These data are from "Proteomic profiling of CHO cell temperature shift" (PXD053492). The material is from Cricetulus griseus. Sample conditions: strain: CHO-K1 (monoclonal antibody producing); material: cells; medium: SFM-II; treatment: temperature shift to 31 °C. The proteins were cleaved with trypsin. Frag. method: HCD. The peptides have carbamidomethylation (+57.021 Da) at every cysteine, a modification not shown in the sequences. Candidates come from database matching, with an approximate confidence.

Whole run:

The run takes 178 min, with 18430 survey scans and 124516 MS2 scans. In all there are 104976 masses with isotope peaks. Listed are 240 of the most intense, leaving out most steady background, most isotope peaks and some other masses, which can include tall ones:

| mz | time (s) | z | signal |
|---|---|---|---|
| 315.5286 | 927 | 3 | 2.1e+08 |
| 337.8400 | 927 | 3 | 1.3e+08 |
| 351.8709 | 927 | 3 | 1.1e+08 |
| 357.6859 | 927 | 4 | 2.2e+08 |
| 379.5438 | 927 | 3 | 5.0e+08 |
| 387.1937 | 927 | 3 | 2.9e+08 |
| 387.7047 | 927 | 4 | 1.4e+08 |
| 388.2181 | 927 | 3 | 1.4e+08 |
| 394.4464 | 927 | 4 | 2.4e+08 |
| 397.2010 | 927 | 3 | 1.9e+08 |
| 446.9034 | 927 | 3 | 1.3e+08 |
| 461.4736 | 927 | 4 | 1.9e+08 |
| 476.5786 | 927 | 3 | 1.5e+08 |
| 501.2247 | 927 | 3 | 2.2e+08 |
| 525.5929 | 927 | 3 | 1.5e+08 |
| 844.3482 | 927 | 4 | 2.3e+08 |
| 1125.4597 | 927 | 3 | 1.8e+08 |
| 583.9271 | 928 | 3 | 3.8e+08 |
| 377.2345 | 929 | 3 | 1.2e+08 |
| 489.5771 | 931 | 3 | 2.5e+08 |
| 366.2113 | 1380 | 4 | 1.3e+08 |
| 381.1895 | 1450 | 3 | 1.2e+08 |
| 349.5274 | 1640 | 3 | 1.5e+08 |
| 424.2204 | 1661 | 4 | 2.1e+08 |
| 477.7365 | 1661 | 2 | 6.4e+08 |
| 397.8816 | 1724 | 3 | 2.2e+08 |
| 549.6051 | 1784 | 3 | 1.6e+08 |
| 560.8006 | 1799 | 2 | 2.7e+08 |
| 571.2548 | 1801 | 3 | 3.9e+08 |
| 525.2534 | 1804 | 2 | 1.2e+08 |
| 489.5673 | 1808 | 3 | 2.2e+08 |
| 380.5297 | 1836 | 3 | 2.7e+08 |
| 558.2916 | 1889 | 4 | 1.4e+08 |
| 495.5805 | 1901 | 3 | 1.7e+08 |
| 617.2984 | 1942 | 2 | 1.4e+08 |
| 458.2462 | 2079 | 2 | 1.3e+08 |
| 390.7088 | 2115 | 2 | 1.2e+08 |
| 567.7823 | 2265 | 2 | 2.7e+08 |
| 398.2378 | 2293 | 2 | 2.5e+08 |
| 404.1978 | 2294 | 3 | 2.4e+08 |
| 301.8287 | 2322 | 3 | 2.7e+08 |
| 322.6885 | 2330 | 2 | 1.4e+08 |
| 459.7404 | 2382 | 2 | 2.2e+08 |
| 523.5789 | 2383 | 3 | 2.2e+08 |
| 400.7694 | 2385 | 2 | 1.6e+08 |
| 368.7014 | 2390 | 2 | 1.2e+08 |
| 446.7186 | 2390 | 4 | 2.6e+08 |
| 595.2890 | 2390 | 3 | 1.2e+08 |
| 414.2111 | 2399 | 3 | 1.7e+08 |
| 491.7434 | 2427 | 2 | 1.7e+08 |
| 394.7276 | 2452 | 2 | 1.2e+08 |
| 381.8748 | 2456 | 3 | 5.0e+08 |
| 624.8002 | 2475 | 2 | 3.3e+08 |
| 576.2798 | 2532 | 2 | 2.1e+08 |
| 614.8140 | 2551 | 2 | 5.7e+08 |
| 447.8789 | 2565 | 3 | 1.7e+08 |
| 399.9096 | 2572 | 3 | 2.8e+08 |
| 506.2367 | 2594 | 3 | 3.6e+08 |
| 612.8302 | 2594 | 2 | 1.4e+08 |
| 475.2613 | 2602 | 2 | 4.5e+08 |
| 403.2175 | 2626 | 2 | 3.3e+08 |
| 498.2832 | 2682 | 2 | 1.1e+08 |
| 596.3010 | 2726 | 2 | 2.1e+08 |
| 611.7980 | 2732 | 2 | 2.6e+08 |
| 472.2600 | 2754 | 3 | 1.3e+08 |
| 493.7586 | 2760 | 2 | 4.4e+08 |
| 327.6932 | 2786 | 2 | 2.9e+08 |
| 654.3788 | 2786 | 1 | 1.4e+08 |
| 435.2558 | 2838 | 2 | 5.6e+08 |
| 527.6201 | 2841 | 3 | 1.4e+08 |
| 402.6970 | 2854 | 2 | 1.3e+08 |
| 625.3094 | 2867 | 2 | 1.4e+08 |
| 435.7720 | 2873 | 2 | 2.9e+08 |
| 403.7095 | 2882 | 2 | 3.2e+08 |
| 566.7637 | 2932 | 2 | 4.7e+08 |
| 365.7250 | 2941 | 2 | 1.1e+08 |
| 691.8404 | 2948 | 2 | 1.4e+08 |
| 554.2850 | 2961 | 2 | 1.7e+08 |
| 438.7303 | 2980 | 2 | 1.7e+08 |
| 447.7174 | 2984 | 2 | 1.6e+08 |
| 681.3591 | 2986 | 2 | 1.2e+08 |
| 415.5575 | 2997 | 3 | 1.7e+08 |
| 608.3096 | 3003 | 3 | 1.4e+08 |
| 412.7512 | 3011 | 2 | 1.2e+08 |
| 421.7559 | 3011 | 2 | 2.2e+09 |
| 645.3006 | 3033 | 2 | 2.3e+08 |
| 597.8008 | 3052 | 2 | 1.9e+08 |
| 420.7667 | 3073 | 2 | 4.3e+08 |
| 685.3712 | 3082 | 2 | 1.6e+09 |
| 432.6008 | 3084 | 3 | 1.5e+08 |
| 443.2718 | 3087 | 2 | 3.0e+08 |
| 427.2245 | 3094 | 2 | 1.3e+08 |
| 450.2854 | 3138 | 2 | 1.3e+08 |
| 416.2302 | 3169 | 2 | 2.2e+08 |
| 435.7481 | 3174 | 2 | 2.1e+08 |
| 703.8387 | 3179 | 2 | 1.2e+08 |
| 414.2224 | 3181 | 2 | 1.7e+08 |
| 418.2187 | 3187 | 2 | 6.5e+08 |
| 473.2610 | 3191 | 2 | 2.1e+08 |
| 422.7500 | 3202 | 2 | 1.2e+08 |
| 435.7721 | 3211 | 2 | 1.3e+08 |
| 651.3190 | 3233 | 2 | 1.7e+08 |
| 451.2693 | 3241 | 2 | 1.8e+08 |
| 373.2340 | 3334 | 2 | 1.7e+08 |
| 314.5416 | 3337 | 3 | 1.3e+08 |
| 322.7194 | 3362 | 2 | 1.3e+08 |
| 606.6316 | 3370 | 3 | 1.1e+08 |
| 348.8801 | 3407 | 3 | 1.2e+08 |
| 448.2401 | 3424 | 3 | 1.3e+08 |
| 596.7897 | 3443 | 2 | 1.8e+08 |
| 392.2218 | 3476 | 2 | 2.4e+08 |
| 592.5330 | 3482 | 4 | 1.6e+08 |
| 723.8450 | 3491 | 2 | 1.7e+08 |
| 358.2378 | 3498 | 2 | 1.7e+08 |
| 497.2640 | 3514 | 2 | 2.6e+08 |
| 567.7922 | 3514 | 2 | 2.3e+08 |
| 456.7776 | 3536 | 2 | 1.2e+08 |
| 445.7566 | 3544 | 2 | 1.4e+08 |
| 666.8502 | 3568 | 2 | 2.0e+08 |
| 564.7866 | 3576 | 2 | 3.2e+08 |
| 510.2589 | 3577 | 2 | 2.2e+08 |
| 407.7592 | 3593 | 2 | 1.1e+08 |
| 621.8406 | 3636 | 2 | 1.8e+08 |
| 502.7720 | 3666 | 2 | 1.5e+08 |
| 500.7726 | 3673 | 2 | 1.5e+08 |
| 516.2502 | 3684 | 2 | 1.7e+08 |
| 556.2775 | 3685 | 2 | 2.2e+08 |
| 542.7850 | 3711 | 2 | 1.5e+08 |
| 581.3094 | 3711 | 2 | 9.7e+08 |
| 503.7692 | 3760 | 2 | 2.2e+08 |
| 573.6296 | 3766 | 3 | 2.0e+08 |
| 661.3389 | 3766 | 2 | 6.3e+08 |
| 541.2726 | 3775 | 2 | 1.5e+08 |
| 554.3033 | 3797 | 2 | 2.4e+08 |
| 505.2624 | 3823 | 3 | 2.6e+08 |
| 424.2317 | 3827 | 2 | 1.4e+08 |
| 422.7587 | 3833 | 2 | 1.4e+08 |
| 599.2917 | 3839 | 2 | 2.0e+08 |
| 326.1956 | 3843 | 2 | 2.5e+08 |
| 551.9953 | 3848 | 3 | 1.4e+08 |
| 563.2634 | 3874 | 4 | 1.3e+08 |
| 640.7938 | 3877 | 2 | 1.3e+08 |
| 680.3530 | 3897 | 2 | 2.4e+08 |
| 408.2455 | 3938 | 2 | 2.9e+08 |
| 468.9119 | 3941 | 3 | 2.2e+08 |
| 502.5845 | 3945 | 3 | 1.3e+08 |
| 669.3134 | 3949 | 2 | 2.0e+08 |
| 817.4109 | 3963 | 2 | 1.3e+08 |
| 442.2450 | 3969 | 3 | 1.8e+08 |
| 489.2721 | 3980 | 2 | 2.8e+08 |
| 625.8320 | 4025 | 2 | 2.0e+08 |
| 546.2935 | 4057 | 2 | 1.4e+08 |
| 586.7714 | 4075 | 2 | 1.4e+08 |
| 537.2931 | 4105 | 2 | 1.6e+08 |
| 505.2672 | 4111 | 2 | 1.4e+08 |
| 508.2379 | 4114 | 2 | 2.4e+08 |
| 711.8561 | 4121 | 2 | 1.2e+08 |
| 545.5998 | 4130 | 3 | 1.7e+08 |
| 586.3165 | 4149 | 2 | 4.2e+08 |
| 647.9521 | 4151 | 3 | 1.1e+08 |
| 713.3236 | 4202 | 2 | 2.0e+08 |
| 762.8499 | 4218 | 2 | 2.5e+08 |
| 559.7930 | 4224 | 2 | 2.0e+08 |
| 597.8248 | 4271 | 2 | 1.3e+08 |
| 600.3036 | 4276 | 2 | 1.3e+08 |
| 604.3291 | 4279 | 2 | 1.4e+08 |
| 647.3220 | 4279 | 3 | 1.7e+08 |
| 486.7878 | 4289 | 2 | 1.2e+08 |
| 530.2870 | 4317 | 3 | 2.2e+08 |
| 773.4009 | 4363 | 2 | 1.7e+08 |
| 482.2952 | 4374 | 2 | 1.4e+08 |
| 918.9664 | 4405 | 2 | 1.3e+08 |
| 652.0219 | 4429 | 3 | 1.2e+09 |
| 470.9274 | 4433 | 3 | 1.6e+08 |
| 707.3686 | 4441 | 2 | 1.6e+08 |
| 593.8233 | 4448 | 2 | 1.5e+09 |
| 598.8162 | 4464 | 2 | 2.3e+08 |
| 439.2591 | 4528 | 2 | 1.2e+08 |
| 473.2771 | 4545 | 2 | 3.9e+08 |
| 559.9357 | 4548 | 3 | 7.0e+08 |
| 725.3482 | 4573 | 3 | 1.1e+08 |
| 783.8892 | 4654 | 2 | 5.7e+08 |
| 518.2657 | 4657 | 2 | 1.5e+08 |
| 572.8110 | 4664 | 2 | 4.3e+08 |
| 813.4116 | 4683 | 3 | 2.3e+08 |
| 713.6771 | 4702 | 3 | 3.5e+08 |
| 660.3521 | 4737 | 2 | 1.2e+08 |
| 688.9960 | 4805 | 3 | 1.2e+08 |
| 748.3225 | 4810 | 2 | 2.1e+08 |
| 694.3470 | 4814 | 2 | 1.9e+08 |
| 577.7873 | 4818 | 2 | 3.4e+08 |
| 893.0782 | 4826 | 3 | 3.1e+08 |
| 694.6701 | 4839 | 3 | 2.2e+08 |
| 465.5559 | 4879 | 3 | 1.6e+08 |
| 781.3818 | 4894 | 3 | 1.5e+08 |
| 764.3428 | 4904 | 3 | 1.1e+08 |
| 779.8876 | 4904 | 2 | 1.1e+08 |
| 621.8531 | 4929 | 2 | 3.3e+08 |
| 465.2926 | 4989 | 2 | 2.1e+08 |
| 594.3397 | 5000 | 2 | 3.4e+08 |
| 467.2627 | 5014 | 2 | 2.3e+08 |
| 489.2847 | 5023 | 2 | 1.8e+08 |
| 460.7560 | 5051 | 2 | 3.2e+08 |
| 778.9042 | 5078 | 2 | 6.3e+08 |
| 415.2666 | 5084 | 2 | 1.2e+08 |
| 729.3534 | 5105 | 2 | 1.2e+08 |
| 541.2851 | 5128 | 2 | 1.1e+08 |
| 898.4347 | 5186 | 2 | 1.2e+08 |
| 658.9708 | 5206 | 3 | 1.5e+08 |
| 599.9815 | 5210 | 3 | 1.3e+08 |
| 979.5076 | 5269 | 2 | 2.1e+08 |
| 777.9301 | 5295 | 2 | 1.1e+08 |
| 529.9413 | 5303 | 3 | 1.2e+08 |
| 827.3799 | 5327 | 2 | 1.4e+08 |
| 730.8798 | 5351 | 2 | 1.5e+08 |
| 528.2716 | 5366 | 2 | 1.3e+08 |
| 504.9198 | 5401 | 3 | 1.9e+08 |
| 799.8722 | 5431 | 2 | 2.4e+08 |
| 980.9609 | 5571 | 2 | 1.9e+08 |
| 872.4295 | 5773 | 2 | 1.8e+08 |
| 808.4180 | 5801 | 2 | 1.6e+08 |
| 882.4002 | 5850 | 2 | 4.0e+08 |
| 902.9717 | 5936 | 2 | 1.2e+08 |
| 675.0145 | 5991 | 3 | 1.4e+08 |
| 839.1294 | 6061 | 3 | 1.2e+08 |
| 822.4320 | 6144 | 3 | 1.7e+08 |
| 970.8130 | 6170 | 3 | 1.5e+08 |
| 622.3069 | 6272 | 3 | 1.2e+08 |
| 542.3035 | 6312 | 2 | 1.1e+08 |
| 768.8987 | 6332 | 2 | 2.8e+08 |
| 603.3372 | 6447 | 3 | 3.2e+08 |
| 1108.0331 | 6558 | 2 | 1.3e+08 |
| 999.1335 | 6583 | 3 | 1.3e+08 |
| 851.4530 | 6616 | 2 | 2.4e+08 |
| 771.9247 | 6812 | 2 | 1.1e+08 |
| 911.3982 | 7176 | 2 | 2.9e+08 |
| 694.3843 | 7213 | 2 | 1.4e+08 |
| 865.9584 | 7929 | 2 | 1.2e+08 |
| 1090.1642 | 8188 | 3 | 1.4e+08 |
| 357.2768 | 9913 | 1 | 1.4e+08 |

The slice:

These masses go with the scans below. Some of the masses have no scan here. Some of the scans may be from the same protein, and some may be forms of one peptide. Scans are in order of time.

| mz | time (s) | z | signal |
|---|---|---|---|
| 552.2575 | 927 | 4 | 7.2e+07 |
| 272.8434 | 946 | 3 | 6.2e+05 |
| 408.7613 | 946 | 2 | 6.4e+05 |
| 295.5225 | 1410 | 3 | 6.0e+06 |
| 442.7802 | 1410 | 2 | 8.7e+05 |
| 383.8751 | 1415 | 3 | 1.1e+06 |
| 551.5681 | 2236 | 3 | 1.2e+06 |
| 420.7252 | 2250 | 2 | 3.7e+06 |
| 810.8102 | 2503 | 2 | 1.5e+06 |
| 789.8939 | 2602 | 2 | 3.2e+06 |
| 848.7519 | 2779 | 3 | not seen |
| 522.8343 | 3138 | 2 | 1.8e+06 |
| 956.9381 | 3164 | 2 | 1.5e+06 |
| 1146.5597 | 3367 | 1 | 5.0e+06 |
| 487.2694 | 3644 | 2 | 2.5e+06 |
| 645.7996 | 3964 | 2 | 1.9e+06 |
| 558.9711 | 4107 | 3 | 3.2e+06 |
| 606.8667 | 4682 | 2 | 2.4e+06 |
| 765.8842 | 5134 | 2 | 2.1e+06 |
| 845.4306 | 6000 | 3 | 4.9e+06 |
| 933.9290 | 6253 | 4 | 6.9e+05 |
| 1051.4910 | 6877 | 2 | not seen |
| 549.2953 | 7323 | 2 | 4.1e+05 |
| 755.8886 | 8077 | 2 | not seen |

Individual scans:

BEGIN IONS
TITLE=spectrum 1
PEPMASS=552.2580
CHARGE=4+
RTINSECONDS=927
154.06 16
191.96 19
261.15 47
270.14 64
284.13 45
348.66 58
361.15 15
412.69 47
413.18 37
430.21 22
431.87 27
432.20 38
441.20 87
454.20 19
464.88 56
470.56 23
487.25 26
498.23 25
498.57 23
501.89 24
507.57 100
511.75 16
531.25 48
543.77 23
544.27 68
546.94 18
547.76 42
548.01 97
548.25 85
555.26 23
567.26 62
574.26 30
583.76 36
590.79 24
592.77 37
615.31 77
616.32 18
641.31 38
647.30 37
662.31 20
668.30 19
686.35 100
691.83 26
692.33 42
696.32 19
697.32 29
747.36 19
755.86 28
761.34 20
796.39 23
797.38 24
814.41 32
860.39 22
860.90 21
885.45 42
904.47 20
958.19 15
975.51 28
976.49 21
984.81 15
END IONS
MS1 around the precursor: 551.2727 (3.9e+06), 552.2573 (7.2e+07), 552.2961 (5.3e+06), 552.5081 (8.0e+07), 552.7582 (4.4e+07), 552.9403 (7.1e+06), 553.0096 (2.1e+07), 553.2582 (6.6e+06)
Annotated peaks: 261.15 y3 +GGK, 487.25 y5 +PE, 544.27 y6 +G, 615.31 y7 +A, 686.35 y8 +A, 814.41 y9 +Q, 885.45 y10 +A, 511.75 y11^2 +H, 590.79 y13^2 +TG, 641.31 y14^2 +T, 691.83 y15^2 +T, 755.86 y16^2 +Q, 430.21 b4, 567.26 b5 +H, 284.13 b5^2, 348.66 b6^2 +E, 412.69 b7^2 +Q, 592.77 b11^2, 441.20 b12^3 +H, 464.88 b13^3 +A, 507.57 b14^3 +Q, 531.25 b15^3 +A, 860.39 b17^2 +AG, 668.30 b20^3 +PEG, 796.39 y9-18, 797.38 y9-17, 747.36 y16-17^2, 413.18 b4-17, 454.20 b8-18^2, 555.26 b10-18^2, 583.76 b11-18^2, 547.76 parent-18^4, 548.01 parent-17^4, 692.33 y15^2+i
Peptide matches:
* RSEGHEQTTTGHAQAAGPEGGK [secure]
From: Microtubule-associated protein 6 isoform X3 (Map6, A0A9J7FQ74)

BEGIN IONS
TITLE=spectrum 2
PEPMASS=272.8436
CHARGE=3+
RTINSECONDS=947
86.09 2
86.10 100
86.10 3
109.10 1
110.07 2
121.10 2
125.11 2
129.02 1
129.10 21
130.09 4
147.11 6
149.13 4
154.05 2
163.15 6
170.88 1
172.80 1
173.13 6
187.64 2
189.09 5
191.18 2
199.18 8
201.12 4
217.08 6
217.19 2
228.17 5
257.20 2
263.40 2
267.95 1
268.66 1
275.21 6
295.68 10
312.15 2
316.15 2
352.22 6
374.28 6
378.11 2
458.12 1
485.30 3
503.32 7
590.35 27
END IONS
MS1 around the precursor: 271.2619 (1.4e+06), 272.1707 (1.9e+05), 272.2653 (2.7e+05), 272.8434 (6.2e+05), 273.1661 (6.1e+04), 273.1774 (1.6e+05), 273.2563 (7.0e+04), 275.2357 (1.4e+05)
Annotated peaks: 147.11 y1 +K, 275.21 y2 +K, 374.28 y3 +V, 187.64 y3^2, 503.32 y4 +E, 590.35 y5 +S, 295.68 y5^2, 352.22 y6^2 +L, 129.10 y1-18, 130.09 y1-17, 257.20 y2-18, 485.30 y4-18, 199.18 a2, 173.13 int. LS-28, 189.09 int. SE-28, 201.12 int. LS, 217.08 int. SE, 228.17 int. VK, 316.15 int. SEV, 86.10 imm(L/I)
Peptide matches:
* LLSEVKK [secure]
From: ARP1 actin-related protein 1A, centractin alpha (Actr1a, G3HXW9)

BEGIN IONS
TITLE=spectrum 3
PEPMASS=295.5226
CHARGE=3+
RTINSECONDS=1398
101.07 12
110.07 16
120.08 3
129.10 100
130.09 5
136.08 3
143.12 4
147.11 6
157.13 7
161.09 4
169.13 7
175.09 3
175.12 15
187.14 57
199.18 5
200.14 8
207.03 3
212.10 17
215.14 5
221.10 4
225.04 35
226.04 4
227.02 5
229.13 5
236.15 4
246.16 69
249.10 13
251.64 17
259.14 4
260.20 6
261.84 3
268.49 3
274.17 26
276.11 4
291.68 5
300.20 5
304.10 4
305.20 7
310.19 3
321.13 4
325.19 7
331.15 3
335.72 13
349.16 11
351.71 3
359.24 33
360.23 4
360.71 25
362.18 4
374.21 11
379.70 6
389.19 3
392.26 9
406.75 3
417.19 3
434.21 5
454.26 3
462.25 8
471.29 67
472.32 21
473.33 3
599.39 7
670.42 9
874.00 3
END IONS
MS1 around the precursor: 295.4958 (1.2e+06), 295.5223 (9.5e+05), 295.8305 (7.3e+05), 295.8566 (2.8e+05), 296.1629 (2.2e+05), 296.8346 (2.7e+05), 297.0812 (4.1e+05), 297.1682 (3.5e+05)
Annotated peaks: 147.11 y1 +K, 260.20 y2 +I, 471.29 y4 +PN, 236.15 y4^2, 599.39 y5 +K, 300.20 y5^2, 670.42 y6 +A, 335.72 y6^2, 392.26 y7^2 +L, 261.84 y7^3, 215.14 b2 +TL, 129.10 y1-18, 130.09 y1-17, 454.26 y4-17, 291.68 y5-17^2, 187.14 a2, 325.19 int. PNI
Peptide matches:
* TLAKPNIK [secure]
From: Trifunctional enzyme subunit beta, mitochondrial (Hadhb, A0A8C2MCX5)

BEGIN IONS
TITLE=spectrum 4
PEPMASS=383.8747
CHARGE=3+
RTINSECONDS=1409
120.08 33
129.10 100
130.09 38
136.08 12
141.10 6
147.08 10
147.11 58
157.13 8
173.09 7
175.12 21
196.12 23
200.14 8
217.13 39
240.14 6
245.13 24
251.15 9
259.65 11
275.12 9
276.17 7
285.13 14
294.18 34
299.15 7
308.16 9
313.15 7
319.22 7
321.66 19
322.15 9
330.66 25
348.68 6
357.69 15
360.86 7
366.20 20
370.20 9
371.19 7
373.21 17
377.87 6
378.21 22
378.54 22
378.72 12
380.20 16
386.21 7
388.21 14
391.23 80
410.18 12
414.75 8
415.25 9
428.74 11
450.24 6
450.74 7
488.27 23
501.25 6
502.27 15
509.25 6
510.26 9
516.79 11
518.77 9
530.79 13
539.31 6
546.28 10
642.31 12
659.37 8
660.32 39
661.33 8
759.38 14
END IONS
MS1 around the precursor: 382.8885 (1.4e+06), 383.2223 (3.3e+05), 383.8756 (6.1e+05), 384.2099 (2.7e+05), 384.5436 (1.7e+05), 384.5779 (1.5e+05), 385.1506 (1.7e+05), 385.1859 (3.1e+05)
Annotated peaks: 147.11 y1 +K, 294.18 y2 +F, 391.23 y3 +P, 196.12 y3^2, 450.24 y8^2, 518.77 y9^2 +H, 251.15 b2 +LH, 388.21 b3 +H, 546.28 b5 +GT, 660.32 b6 +N, 330.66 b6^2, 759.38 b7 +V, 380.20 b7^2, 129.10 y1-18, 130.09 y1-17, 510.26 y9-17^2, 370.20 b3-18, 642.31 b6-18, 321.66 b6-18^2, 322.15 b6-17^2, 371.19 b7-18^2, 377.87 parent-18^3, 378.21 parent-17^3, 217.13 int. PF-28, 245.13 int. PF, 275.12 int. HH, 410.18 int. HGTN, 120.08 imm(F), 378.54 parent-17^3+i
Peptide matches:
* LHHGTNVPFK [secure]
From: Ragulator complex protein LAMTOR4 (Lamtor4, A0A9J7JR54)

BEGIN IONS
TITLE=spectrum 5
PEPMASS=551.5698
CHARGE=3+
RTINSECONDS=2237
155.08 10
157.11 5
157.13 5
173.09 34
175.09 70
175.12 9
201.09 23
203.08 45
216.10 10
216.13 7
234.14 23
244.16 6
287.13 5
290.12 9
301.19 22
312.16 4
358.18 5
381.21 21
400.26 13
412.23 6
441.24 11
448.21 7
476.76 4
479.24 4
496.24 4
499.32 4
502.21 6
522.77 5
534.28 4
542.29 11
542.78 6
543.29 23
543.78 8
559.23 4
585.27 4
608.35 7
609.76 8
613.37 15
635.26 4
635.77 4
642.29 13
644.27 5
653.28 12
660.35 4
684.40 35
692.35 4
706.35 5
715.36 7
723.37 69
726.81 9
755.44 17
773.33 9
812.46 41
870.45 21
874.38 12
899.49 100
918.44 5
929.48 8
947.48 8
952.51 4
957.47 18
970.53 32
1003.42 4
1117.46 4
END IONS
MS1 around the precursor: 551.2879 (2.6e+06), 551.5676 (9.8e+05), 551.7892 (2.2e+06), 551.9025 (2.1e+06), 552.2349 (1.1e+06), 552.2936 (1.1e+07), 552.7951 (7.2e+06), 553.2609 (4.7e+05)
Annotated peaks: 175.12 y1 +R, 448.21 y4 +SAD, 585.27 y5 +H, 642.29 y6 +G, 773.33 y7 +M, 874.38 y8 +T, 1003.42 y9 +E, 502.21 y9^2, 1117.46 y10 +N, 559.23 y10^2, 609.76 y11^2 +T, 653.28 y12^2 +S, 726.81 y13^2 +F, 201.09 b2 +AE, 157.11 y1-18, 216.10 y4-17^2, 644.27 y12-18^2, 173.09 a2
Peptide matches:
* AEFSTNETMGHSADR [secure]
From: Trifunctional enzyme subunit beta, mitochondrial (Hadhb, A0A8C2MCX5)

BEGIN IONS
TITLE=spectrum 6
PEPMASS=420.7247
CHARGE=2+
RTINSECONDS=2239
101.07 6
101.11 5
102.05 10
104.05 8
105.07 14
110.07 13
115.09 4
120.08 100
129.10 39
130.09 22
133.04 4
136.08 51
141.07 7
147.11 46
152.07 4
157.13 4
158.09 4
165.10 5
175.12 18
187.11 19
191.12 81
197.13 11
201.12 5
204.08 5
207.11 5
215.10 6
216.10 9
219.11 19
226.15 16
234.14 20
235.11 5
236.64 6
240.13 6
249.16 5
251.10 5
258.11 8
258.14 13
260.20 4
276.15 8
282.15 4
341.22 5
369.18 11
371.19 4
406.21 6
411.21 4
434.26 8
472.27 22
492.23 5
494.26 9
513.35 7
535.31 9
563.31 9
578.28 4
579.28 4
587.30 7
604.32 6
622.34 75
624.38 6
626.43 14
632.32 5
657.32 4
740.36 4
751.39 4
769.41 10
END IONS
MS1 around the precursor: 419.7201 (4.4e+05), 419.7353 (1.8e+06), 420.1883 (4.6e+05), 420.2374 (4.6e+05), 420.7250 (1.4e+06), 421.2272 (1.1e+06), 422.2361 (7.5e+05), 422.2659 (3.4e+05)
Annotated peaks: 147.11 y1 +K, 234.14 y2 +S, 434.26 y4 +SI, 535.31 y5 +T, 622.34 y6 +S, 769.41 y7 +F, 219.11 b2 +AF, 129.10 y1-18, 130.09 y1-17, 751.39 y7-18, 191.12 a2, 201.12 int. SI, 101.11 imm(K), 120.08 imm(F)
Peptide matches:
* AFSTSISK [secure]
From: Phenylalanine--tRNA ligase alpha subunit (Farsa, G3HCX7)

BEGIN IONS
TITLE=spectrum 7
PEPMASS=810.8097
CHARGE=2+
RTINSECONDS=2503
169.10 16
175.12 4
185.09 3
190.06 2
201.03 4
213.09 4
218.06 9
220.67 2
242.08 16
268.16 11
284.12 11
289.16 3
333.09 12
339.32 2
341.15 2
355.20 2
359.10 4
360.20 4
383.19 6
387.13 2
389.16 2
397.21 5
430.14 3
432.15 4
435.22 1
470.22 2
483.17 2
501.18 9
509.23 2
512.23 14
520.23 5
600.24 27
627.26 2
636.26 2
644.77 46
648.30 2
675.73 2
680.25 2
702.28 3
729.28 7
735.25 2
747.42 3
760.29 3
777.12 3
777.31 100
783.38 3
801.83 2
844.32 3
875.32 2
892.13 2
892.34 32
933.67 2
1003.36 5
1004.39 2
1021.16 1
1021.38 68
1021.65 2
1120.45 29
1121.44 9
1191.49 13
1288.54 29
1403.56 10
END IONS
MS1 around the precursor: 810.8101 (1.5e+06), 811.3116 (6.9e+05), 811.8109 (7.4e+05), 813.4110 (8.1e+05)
Annotated peaks: 175.12 y1 +R, 289.16 y2 +N, 360.20 y3 +A, 520.23 y4 +C, 680.25 y5 +C, 777.31 y6 +P, 892.34 y7 +D, 1021.38 y8 +E, 1120.45 y9 +V, 1191.49 y10 +A, 1288.54 y11 +P, 644.77 y11^2, 1403.56 y12 +D, 702.28 y12^2, 218.06 b2 +GC, 333.09 b3 +D, 430.14 b4 +P, 501.18 b5 +A, 600.24 b6 +V, 729.28 b7 +E, 844.32 b8 +D, 760.29 y6-17, 1003.36 y8-18, 636.26 y11-17^2, 483.17 b5-18, 190.06 a2, 169.10 int. PA, 185.09 int. DP-28, 213.09 int. DP, 268.16 int. PAV, 284.12 int. DPA, 383.19 int. DPAV, 397.21 int. PAVE, 512.23 int. PAVED
Peptide matches:
* GCDPAVEDPCCANR [secure]
From: Exportin-5 (Xpo5, G3HYU7)

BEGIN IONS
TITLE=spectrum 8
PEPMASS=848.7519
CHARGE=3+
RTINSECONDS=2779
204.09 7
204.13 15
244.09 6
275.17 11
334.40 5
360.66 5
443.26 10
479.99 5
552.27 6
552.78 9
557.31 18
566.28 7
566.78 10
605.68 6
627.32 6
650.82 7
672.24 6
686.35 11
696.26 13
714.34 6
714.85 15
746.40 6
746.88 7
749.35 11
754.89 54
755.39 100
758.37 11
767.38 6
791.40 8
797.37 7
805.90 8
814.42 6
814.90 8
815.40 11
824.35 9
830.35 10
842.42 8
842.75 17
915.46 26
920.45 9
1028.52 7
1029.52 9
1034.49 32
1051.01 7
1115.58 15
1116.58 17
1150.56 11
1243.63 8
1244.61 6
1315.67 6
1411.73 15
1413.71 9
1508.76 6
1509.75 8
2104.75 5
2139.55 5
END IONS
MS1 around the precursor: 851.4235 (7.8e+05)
Annotated peaks: 204.13 y2 +GK, 275.17 y3 +A, 443.26 y5 +PA, 557.31 y7 +GG, 686.35 y8 +E, 814.42 y9 +Q, 915.46 y10 +T, 1028.52 y11 +L, 1115.58 y12 +S, 1244.61 y13 +Q(deam), 1315.67 y14 +A, 1509.75 y16 +PP, 755.39 y16^2, 1150.56 y23^2, 244.09 b2 +NE, 696.26 b6, 824.35 b7 +K, 1034.49 b9 +PL, 566.28 b10^2 +P, 714.85 b13^2 +PAQ(deam), 758.37 b14^2 +S, 814.90 b15^2 +L, 1051.01 b20^2, 797.37 y9-17, 749.35 b14-18^2, 805.90 b15-18^2, 920.45 b17-18^2, 842.42 parent-18^3, 842.75 parent-17^3, 566.78 b10^2+i, 815.40 b15^2+i, 1029.52 y11+i, 1116.58 y12+i
Peptide matches:
* NEGHEEKPLPPAQ(deam)SLTQEGGPAAGK with an M+1 precursor [favoured]
* NEGHEEKPLPPAQSLTQEGGPAAGK with an M+2 precursor [outside chance]
Deamidation and a 13C precursor both add about 1 Da.
From: Microtubule-associated protein 6 isoform X3 (Map6, A0A9J7FQ74)

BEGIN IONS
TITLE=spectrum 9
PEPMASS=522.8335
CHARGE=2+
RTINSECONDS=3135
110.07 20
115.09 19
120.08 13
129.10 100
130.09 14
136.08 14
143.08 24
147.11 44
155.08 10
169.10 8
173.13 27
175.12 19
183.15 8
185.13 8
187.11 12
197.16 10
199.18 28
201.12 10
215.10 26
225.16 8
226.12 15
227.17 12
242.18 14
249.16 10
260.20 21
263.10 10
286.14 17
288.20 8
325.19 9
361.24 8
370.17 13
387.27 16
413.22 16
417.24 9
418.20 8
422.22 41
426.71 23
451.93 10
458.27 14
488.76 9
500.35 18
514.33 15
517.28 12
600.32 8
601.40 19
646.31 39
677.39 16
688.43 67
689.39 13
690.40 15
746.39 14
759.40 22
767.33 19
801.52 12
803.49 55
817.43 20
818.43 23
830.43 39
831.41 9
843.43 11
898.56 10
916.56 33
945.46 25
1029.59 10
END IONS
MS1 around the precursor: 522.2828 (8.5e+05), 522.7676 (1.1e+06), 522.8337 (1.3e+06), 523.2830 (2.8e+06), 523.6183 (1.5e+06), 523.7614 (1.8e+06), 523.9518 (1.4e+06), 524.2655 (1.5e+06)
Annotated peaks: 147.11 y1 +K, 260.20 y2 +L, 361.24 y3 +T, 690.40 y6 +TEV, 803.49 y7 +L, 916.56 y8 +L, 242.18 b2 +KL, 898.56 b8, 129.10 y1-18, 130.09 y1-17, 225.16 b2-17, 514.33 parent-17^2
Peptide matches:
* KLLTEVTLK [secure]
From: Phenylalanine--tRNA ligase alpha subunit (Farsa, G3HCX7)
Looks chimeric with: VDALNDEIR [z=2] - 175.12 y1, 215.10 b2, 286.14 b3, 288.20 y2, 417.24 y3, 646.31 y5, 759.40 y6, 830.43 y7, 945.46 y8

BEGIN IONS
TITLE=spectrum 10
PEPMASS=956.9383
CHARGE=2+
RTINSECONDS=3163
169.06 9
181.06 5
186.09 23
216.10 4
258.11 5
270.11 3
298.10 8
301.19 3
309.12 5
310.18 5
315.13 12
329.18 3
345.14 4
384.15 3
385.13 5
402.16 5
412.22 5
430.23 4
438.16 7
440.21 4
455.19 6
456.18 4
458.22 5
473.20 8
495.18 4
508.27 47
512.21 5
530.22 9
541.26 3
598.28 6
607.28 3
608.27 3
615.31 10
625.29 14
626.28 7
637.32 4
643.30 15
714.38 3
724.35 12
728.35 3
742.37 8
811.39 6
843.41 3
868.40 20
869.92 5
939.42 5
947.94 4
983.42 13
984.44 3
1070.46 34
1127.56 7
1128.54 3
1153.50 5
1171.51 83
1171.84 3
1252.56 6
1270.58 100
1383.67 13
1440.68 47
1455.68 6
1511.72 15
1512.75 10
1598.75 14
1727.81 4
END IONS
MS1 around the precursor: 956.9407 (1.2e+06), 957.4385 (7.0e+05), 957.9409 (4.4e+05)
Annotated peaks: 310.18 y2 +YK, 508.27 y4 +PT, 637.32 y5 +E, 724.35 y6 +S, 811.39 y7 +S, 868.40 y8 +G, 983.42 y9 +D, 1070.46 y10 +S, 1171.51 y11 +T, 1270.58 y12 +V, 1383.67 y13 +I, 1440.68 y14 +G, 1511.72 y15 +A, 1598.75 y16 +S, 1727.81 y17 +E, 186.09 b2 +GQ, 315.13 b3 +E, 402.16 b4 +S, 473.20 b5 +A, 530.22 b6 +G, 643.30 b7 +I, 742.37 b8 +V, 843.41 b9 +T, 1153.50 y11-18, 1252.56 y12-18, 169.06 b2-17, 298.10 b3-17, 384.15 b4-18, 385.13 b4-17, 455.19 b5-18, 456.18 b5-17, 512.21 b6-18, 625.29 b7-18, 626.28 b7-17, 615.31 a7, 714.38 a8, 947.94 parent-18^2, 216.10 int. SAG, 258.11 int. QE, 329.18 int. SAGI, 345.14 int. QES
Peptide matches:
* GQESAGIVTSDGSSEPTYK [secure]
From: Amidophosphoribosyltransferase (Ppat, A0A061IN58)

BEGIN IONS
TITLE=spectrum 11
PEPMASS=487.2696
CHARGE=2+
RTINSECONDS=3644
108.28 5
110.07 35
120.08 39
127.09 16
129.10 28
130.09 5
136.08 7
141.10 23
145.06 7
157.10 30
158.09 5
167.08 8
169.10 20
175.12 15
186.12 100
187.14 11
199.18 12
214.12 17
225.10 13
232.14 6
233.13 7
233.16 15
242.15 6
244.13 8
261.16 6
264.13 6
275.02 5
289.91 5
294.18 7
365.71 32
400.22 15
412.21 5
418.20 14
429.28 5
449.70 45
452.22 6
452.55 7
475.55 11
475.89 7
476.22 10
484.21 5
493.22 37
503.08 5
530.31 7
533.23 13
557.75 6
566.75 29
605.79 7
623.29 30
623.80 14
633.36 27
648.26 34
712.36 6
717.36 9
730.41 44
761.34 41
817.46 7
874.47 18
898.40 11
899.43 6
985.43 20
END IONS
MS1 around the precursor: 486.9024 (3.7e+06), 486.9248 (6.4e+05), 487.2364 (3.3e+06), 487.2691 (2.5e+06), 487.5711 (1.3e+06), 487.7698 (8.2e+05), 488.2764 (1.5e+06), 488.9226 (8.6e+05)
Annotated peaks: 294.18 y2 +KF, 633.36 y5 +PLE, 730.41 y6 +P, 365.71 y6^2, 817.46 y7 +S, 874.47 y8 +G, 157.10 b2 +VG, 244.13 b3 +S, 400.22 y7-18^2, 129.10 a2, 120.08 imm(F)
Peptide matches:
* VGSPPLEKF [secure]
From: Trifunctional enzyme subunit beta, mitochondrial (Hadhb, A0A8C2MCX5)

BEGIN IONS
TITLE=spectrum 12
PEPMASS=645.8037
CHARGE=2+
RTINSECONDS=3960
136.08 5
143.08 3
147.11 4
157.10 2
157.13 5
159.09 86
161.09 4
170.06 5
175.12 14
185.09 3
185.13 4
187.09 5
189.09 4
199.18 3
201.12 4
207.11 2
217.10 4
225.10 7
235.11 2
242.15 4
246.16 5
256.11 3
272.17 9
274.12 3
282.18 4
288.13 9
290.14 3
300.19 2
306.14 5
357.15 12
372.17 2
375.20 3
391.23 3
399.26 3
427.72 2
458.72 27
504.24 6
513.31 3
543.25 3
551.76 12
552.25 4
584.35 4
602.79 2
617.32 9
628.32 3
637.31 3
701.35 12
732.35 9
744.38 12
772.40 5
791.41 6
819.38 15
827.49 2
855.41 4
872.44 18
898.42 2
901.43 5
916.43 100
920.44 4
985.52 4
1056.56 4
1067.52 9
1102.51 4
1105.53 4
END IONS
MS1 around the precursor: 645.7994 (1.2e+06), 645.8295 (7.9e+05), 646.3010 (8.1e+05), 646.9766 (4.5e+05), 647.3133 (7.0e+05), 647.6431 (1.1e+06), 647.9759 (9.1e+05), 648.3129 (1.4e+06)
Annotated peaks: 175.12 y1 +R, 246.16 y2 +A, 375.20 y3 +E, 504.24 y4 +E, 617.32 y5 +I, 732.35 y6 +D, 819.38 y7 +S, 916.43 y8 +P, 458.72 y8^2, 1102.51 y9 +W, 551.76 y9^2, 189.09 b2 +TS, 898.42 y8-18, 543.25 y9-17^2, 357.15 b3-18, 161.09 a2, 157.10 int. PS-28, 185.09 int. PS, 256.11 int. SW-18, 274.12 int. SW, 159.09 imm(W)
Peptide matches:
* TSWPSDIEEAR [probable]
From: Exportin-5 (Xpo5, G3HYU7)

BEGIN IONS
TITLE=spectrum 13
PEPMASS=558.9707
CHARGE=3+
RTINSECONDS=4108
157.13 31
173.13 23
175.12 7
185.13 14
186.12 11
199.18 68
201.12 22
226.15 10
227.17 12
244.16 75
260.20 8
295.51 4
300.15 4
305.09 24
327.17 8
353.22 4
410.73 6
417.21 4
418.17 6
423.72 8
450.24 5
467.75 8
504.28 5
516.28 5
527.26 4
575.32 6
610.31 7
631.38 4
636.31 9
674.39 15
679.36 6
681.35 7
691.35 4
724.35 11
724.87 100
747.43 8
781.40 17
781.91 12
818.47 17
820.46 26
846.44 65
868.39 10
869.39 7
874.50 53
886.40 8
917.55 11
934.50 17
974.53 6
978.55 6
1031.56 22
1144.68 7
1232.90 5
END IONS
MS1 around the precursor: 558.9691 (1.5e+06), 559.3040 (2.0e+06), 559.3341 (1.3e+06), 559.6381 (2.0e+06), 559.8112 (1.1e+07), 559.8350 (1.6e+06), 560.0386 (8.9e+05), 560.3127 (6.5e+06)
Annotated peaks: 175.12 y1 +R, 450.24 y3 +QF, 636.31 y5 +GE, 846.44 y7 +PL, 423.72 y7^2, 974.53 y8 +K, 1031.56 y9 +G, 516.28 y9^2, 681.35 y12^2 +GCI, 724.87 y13^2 +S, 781.40 y14^2 +I, 227.17 b2 +LI, 353.22 b4-18, 199.18 a2, 300.15 int. LGE, 305.09 int. SGC, 418.17 int. ISGC
Peptide matches:
* LISGCIGKPLGEQFR [secure]
From: Exportin-5 (Xpo5, G3HYU7)

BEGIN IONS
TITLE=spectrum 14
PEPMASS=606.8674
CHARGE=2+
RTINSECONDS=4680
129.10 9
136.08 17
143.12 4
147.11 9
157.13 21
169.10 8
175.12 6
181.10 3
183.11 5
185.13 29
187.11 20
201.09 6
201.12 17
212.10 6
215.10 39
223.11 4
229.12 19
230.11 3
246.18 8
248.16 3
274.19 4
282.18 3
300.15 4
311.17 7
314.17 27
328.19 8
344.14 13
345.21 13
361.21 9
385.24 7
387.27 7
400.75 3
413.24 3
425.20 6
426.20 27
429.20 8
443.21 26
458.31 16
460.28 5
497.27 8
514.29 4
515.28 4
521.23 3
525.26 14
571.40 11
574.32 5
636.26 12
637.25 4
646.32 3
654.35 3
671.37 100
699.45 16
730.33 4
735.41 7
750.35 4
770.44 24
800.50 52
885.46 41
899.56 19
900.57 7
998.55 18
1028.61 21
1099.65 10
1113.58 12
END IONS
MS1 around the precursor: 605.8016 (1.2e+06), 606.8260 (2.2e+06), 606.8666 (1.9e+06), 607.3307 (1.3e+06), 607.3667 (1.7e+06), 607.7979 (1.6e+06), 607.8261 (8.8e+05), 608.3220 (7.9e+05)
Annotated peaks: 175.12 y1 +R, 274.19 y2 +V, 387.27 y3 +I, 458.31 y4 +A, 571.40 y5 +I, 699.45 y6 +Q, 800.50 y7 +T, 400.75 y7^2, 899.56 y8 +V, 1028.61 y9 +E, 1099.65 y10 +A, 185.13 b2 +LA, 314.17 b3 +E, 413.24 b4 +V, 514.29 b5 +T, 157.13 a2, 385.24 a4, 300.15 int. AEV
Peptide matches:
* LAEVTQIAIVR [secure]
From: Exportin-5 (Xpo5, G3HYU7)
Looks chimeric with: VDIDVPNVDVK [z=2] - 147.11 y1, 215.10 b2, 246.18 y2, 328.19 b3, 361.21 y3, 443.21 b4, 460.28 y4, 671.37 y6, 770.44 y7, 885.46 y8, 998.55 y9, 1113.58 y10

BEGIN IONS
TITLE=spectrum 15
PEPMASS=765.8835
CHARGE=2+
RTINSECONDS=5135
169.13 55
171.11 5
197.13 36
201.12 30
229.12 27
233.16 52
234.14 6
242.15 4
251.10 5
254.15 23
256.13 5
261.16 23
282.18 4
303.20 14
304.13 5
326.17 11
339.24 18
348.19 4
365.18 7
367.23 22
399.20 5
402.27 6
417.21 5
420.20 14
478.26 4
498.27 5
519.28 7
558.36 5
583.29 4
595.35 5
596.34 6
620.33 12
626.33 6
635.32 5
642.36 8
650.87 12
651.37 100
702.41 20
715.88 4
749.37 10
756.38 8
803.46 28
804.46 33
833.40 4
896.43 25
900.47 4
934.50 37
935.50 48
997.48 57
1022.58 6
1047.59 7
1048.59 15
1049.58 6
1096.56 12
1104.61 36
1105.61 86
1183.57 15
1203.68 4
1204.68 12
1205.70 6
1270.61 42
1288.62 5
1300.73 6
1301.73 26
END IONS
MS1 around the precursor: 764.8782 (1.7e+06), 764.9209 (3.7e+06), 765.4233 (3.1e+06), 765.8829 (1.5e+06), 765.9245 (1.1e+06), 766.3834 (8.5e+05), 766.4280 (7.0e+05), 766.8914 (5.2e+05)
Annotated peaks: 234.14 y2 +SK, 420.20 y4 +GE, 519.28 y5 +V, 620.33 y6 +T, 749.37 y7 +E, 896.43 y8 +F, 997.48 y9 +T, 1096.56 y10 +V, 1183.57 y11 +S, 1270.61 y12 +S, 261.16 b2 +LF, 348.19 b3 +S, 583.29 y11-18^2, 417.21 b4-18, 233.16 a2
Peptide matches:
* LFSSVTFETVGESK [secure]
From: Exportin-5 (Xpo5, G3HYU7)
Looks chimeric with: VEPVGLMTGSGVVGVK [z=2] - 229.12 b2, 303.20 y3, 326.17 b3, 402.27 y4, 558.36 y6, 595.35 b6, 702.41 y8, 803.46 y9, 934.50 y10, 1047.59 y11, 1104.61 y12, 1203.68 y13, 1300.73 y14

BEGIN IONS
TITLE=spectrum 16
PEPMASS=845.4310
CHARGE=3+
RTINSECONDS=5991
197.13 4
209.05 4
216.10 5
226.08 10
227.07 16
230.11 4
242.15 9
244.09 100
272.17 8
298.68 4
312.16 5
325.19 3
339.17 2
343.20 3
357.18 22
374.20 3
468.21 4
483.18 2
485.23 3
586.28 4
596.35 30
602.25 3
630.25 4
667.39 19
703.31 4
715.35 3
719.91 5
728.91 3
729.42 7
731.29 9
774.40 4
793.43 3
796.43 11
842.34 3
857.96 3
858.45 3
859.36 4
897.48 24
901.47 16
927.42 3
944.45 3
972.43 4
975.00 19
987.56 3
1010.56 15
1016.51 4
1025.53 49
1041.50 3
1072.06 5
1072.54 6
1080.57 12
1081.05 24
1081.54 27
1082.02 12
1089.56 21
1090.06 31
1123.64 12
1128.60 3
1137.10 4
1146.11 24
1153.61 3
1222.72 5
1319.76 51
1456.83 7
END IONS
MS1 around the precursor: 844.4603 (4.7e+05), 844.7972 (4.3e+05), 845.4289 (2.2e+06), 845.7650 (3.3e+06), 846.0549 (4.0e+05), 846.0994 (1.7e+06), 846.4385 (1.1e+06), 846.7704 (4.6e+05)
Annotated peaks: 272.17 y2 +PR, 596.35 y5 +PLN, 298.68 y5^2, 667.39 y6 +A, 796.43 y7 +E, 897.48 y8 +T, 1010.56 y9 +L, 1123.64 y10 +L, 1222.72 y11 +V, 1319.76 y12 +P, 1456.83 y13 +H, 728.91 y13^2, 793.43 y14^2 +E, 857.96 y15^2 +E, 901.47 y16^2 +S, 975.00 y17^2 +F, 1025.53 y18^2 +T, 1089.56 y19^2 +Q, 1146.11 y20^2 +L, 244.09 b2 +DQ, 357.18 b3 +L, 485.23 b4 +Q, 586.28 b5 +T, 719.91 y13-18^2, 1016.51 y18-18^2, 1080.57 y19-18^2, 1081.05 y19-17^2, 1137.10 y20-18^2, 226.08 b2-18, 227.07 b2-17, 339.17 b3-18, 468.21 b4-17, 216.10 a2, 197.13 int. PV, 230.11 int. QT, 242.15 int. QL, 325.19 int. PLN, 343.20 int. LQT, 483.18 int. SEEH, 1090.06 y19^2+i
Peptide matches:
* DQLQTFSEEHPVLLTEAPLNPR [secure]
From: ARP1 actin-related protein 1A, centractin alpha (Actr1a, G3HXW9)

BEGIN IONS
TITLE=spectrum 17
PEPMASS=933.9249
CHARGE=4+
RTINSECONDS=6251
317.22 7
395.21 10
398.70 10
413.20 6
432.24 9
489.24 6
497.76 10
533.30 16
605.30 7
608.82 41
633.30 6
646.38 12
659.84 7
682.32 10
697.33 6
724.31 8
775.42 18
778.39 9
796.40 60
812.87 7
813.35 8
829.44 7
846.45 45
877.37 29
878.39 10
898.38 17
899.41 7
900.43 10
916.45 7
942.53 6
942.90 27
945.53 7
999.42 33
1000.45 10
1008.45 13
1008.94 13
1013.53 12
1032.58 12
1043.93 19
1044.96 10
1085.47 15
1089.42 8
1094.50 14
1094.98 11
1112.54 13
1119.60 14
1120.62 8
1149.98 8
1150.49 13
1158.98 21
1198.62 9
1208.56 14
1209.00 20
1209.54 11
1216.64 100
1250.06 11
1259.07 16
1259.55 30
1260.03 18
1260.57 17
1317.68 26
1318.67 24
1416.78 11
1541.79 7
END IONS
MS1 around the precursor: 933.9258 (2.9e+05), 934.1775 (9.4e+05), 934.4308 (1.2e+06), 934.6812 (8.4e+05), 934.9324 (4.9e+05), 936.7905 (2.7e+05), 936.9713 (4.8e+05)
Annotated peaks: 317.22 y3 +LGK, 432.24 y4 +D, 533.30 y5 +T, 646.38 y6 +L, 775.42 y7 +E, 846.45 y8 +A, 945.53 y9 +V, 1032.58 y10 +S, 1119.60 y11 +S, 1216.64 y12 +P, 608.82 y12^2, 1317.68 y13 +T, 1416.78 y14 +V, 697.33 b7, 796.40 b8 +V, 398.70 b8^2, 497.76 b10^2 +PT, 633.30 b13^2 +VDG, 812.87 b16^2 +DDE, 877.37 b17^2 +E, 942.90 b18^2 +M, 1043.93 b20^2 +MA, 1158.98 b22^2 +TE, 829.44 y8-17, 1198.62 y12-18, 916.45 y18-17^2, 778.39 b8-18, 489.24 b10-17^2, 682.32 b14-17^2, 999.42 b19-18^2, 1085.47 b21-18^2, 1149.98 b22-18^2, 1150.49 b22-17^2, 1250.06 b24-18^2, 395.21 int. HSAV, 413.20 int. PTVD
Peptide matches:
* KTGDHSAVPTVDGDDEEMMATEVTPSSVAELTDLGK [secure]
From: Exportin-5 (Xpo5, G3HYU7)

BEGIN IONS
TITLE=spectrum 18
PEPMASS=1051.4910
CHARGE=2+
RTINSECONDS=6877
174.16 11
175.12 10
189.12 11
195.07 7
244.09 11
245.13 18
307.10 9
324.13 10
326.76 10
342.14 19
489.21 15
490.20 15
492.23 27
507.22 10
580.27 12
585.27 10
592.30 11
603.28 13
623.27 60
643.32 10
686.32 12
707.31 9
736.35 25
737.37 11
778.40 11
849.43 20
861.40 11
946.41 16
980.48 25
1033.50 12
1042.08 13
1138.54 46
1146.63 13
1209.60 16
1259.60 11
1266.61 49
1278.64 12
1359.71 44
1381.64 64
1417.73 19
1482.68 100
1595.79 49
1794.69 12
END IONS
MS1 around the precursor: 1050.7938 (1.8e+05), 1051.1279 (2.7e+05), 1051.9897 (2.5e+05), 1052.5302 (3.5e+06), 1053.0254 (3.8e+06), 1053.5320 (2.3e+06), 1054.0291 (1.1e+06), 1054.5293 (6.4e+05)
Annotated peaks: 492.23 y4, 623.27 y5 +M, 736.35 y6 +I, 849.43 y7 +L, 980.48 y8 +M, 1138.54 y10 +SA, 1209.60 y11 +A, 1266.61 y12 +G, 1381.64 y13 +D, 1482.68 y14 +T, 1595.79 y15 +L, 507.22 b5, 1033.50 y9-18, 342.14 b4-18, 489.21 b5-18, 490.20 b5-17, 603.28 b6-17, 946.41 b10-18, 244.09 int. DGA, 245.13 int. ML
Peptide matches:
* ANSSFLTDGASAMLIMSEEK [secure]
From: Trifunctional enzyme subunit beta, mitochondrial (Hadhb, A0A8C2MCX5)

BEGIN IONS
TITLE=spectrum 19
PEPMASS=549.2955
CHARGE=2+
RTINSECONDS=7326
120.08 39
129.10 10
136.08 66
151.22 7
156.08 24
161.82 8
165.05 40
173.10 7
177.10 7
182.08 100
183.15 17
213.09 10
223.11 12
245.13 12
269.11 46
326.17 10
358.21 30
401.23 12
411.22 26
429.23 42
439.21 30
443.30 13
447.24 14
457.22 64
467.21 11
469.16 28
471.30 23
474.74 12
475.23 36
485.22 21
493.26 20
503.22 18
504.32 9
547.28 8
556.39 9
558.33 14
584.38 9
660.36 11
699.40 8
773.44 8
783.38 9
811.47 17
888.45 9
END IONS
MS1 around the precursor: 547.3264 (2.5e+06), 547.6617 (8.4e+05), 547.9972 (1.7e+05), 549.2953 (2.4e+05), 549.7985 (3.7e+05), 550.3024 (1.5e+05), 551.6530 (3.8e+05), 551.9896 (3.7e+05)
Annotated peaks: 182.08 y1 +Y, 269.11 y2 +S, 358.21 b3 +IPF, 471.30 b4 +L, 584.38 b5 +L, 811.47 b8-18, 183.15 a2, 443.30 a4, 558.33 int. PFLLS, 120.08 imm(F), 136.08 imm(Y)
Peptide matches:
* IPFLLSGTSY [secure]
From: Trifunctional enzyme subunit beta, mitochondrial (Hadhb, A0A8C2MCX5)

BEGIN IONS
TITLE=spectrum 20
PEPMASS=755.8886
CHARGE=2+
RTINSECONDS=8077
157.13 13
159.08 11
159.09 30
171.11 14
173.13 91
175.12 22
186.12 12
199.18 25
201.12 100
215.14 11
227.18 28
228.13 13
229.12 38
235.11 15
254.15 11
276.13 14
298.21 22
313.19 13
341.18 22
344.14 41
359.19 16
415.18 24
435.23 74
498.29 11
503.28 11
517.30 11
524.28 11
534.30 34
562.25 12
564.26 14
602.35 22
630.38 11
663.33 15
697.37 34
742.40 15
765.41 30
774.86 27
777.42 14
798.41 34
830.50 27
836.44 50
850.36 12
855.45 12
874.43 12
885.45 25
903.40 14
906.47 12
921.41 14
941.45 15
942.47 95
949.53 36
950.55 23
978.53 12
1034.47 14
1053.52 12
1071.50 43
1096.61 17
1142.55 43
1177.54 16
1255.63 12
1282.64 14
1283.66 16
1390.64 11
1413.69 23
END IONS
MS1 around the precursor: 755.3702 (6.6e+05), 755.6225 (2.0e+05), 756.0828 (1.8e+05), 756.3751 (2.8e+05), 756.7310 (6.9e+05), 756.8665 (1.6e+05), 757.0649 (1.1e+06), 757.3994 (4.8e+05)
Annotated peaks: 503.28 y5, 602.35 y6 +V, 765.41 y7 +Y, 836.44 y8 +A, 949.53 y9 +I, 1096.61 y10 +F, 229.12 b2 +DI, 344.14 b3 +D, 415.18 b4 +A, 562.25 b5 +F, 201.12 a2, 228.13 int. VGA
Peptide matches:
* DIDAFIAYVGADLK [secure]
From: Exportin-5 (Xpo5, G3HYU7)

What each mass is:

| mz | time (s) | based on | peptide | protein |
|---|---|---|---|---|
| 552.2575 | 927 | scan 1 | RSEGHEQTTTGHAQAAGPEGGK | Map6 |
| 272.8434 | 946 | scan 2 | LLSEVKK | Actr1a |
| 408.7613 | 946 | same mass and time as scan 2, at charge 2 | LLSEVKK | Actr1a |
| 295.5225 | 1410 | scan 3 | TLAKPNIK | Hadhb |
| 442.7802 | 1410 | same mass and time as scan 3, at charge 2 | TLAKPNIK | Hadhb |
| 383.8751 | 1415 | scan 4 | LHHGTNVPFK | Lamtor4 |
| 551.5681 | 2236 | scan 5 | AEFSTNETMGHSADR | Hadhb |
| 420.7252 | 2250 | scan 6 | AFSTSISK | Farsa |
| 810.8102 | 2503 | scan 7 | GCDPAVEDPCCANR | Xpo5 |
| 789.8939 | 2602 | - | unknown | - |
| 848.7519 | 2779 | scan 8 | NEGHEEKPLPPAQ(deam)SLTQEGGPAAGK with an M+1 precursor (uncertain) | Map6 |
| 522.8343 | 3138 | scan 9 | KLLTEVTLK | Farsa |
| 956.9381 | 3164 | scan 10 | GQESAGIVTSDGSSEPTYK | Ppat |
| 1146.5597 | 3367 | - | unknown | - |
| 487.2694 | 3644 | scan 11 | VGSPPLEKF | Hadhb |
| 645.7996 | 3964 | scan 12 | TSWPSDIEEAR | Xpo5 |
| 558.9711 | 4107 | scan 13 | LISGCIGKPLGEQFR | Xpo5 |
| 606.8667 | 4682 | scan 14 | LAEVTQIAIVR | Xpo5 |
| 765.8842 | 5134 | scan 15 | LFSSVTFETVGESK | Xpo5 |
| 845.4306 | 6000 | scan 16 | DQLQTFSEEHPVLLTEAPLNPR | Actr1a |
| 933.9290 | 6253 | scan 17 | KTGDHSAVPTVDGDDEEMMATEVTPSSVAELTDLGK | Xpo5 |
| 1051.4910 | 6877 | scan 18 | ANSSFLTDGASAMLIMSEEK | Hadhb |
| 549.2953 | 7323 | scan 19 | IPFLLSGTSY | Hadhb |
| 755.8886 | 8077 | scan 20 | DIDAFIAYVGADLK | Xpo5 |

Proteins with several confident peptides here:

- Scans 1 and 8: 2 peptides of Microtubule-associated protein 6 isoform X3 (Map6, A0A9J7FQ74). These scans cover residues 248-272 and 431-452 of its 957 residues.
- Scans 2 and 16: 2 peptides of ARP1 actin-related protein 1A, centractin alpha (Actr1a, G3HXW9). These scans cover residues 97-118 and 314-320 of its 376 residues.
- Scans 3, 5, 11, 18 and 19: 5 peptides of Trifunctional enzyme subunit beta, mitochondrial (Hadhb, A0A8C2MCX5). These scans cover residues 46-53, 63-72, 216-230, 307-326 and 410-418 of its 475 residues.
- Scans 6 and 9: 2 peptides of Phenylalanine--tRNA ligase alpha subunit (Farsa, G3HCX7). These scans cover residues 163-171 and 180-187 of its 508 residues.
- Scans 7, 12, 13, 14, 15, 17 and 20: 7 peptides of Exportin-5 (Xpo5, G3HYU7). These scans cover residues 54-64, 577-590, 691-718, 735-745, 981-1016 and 1153-1167 of its 1204 residues.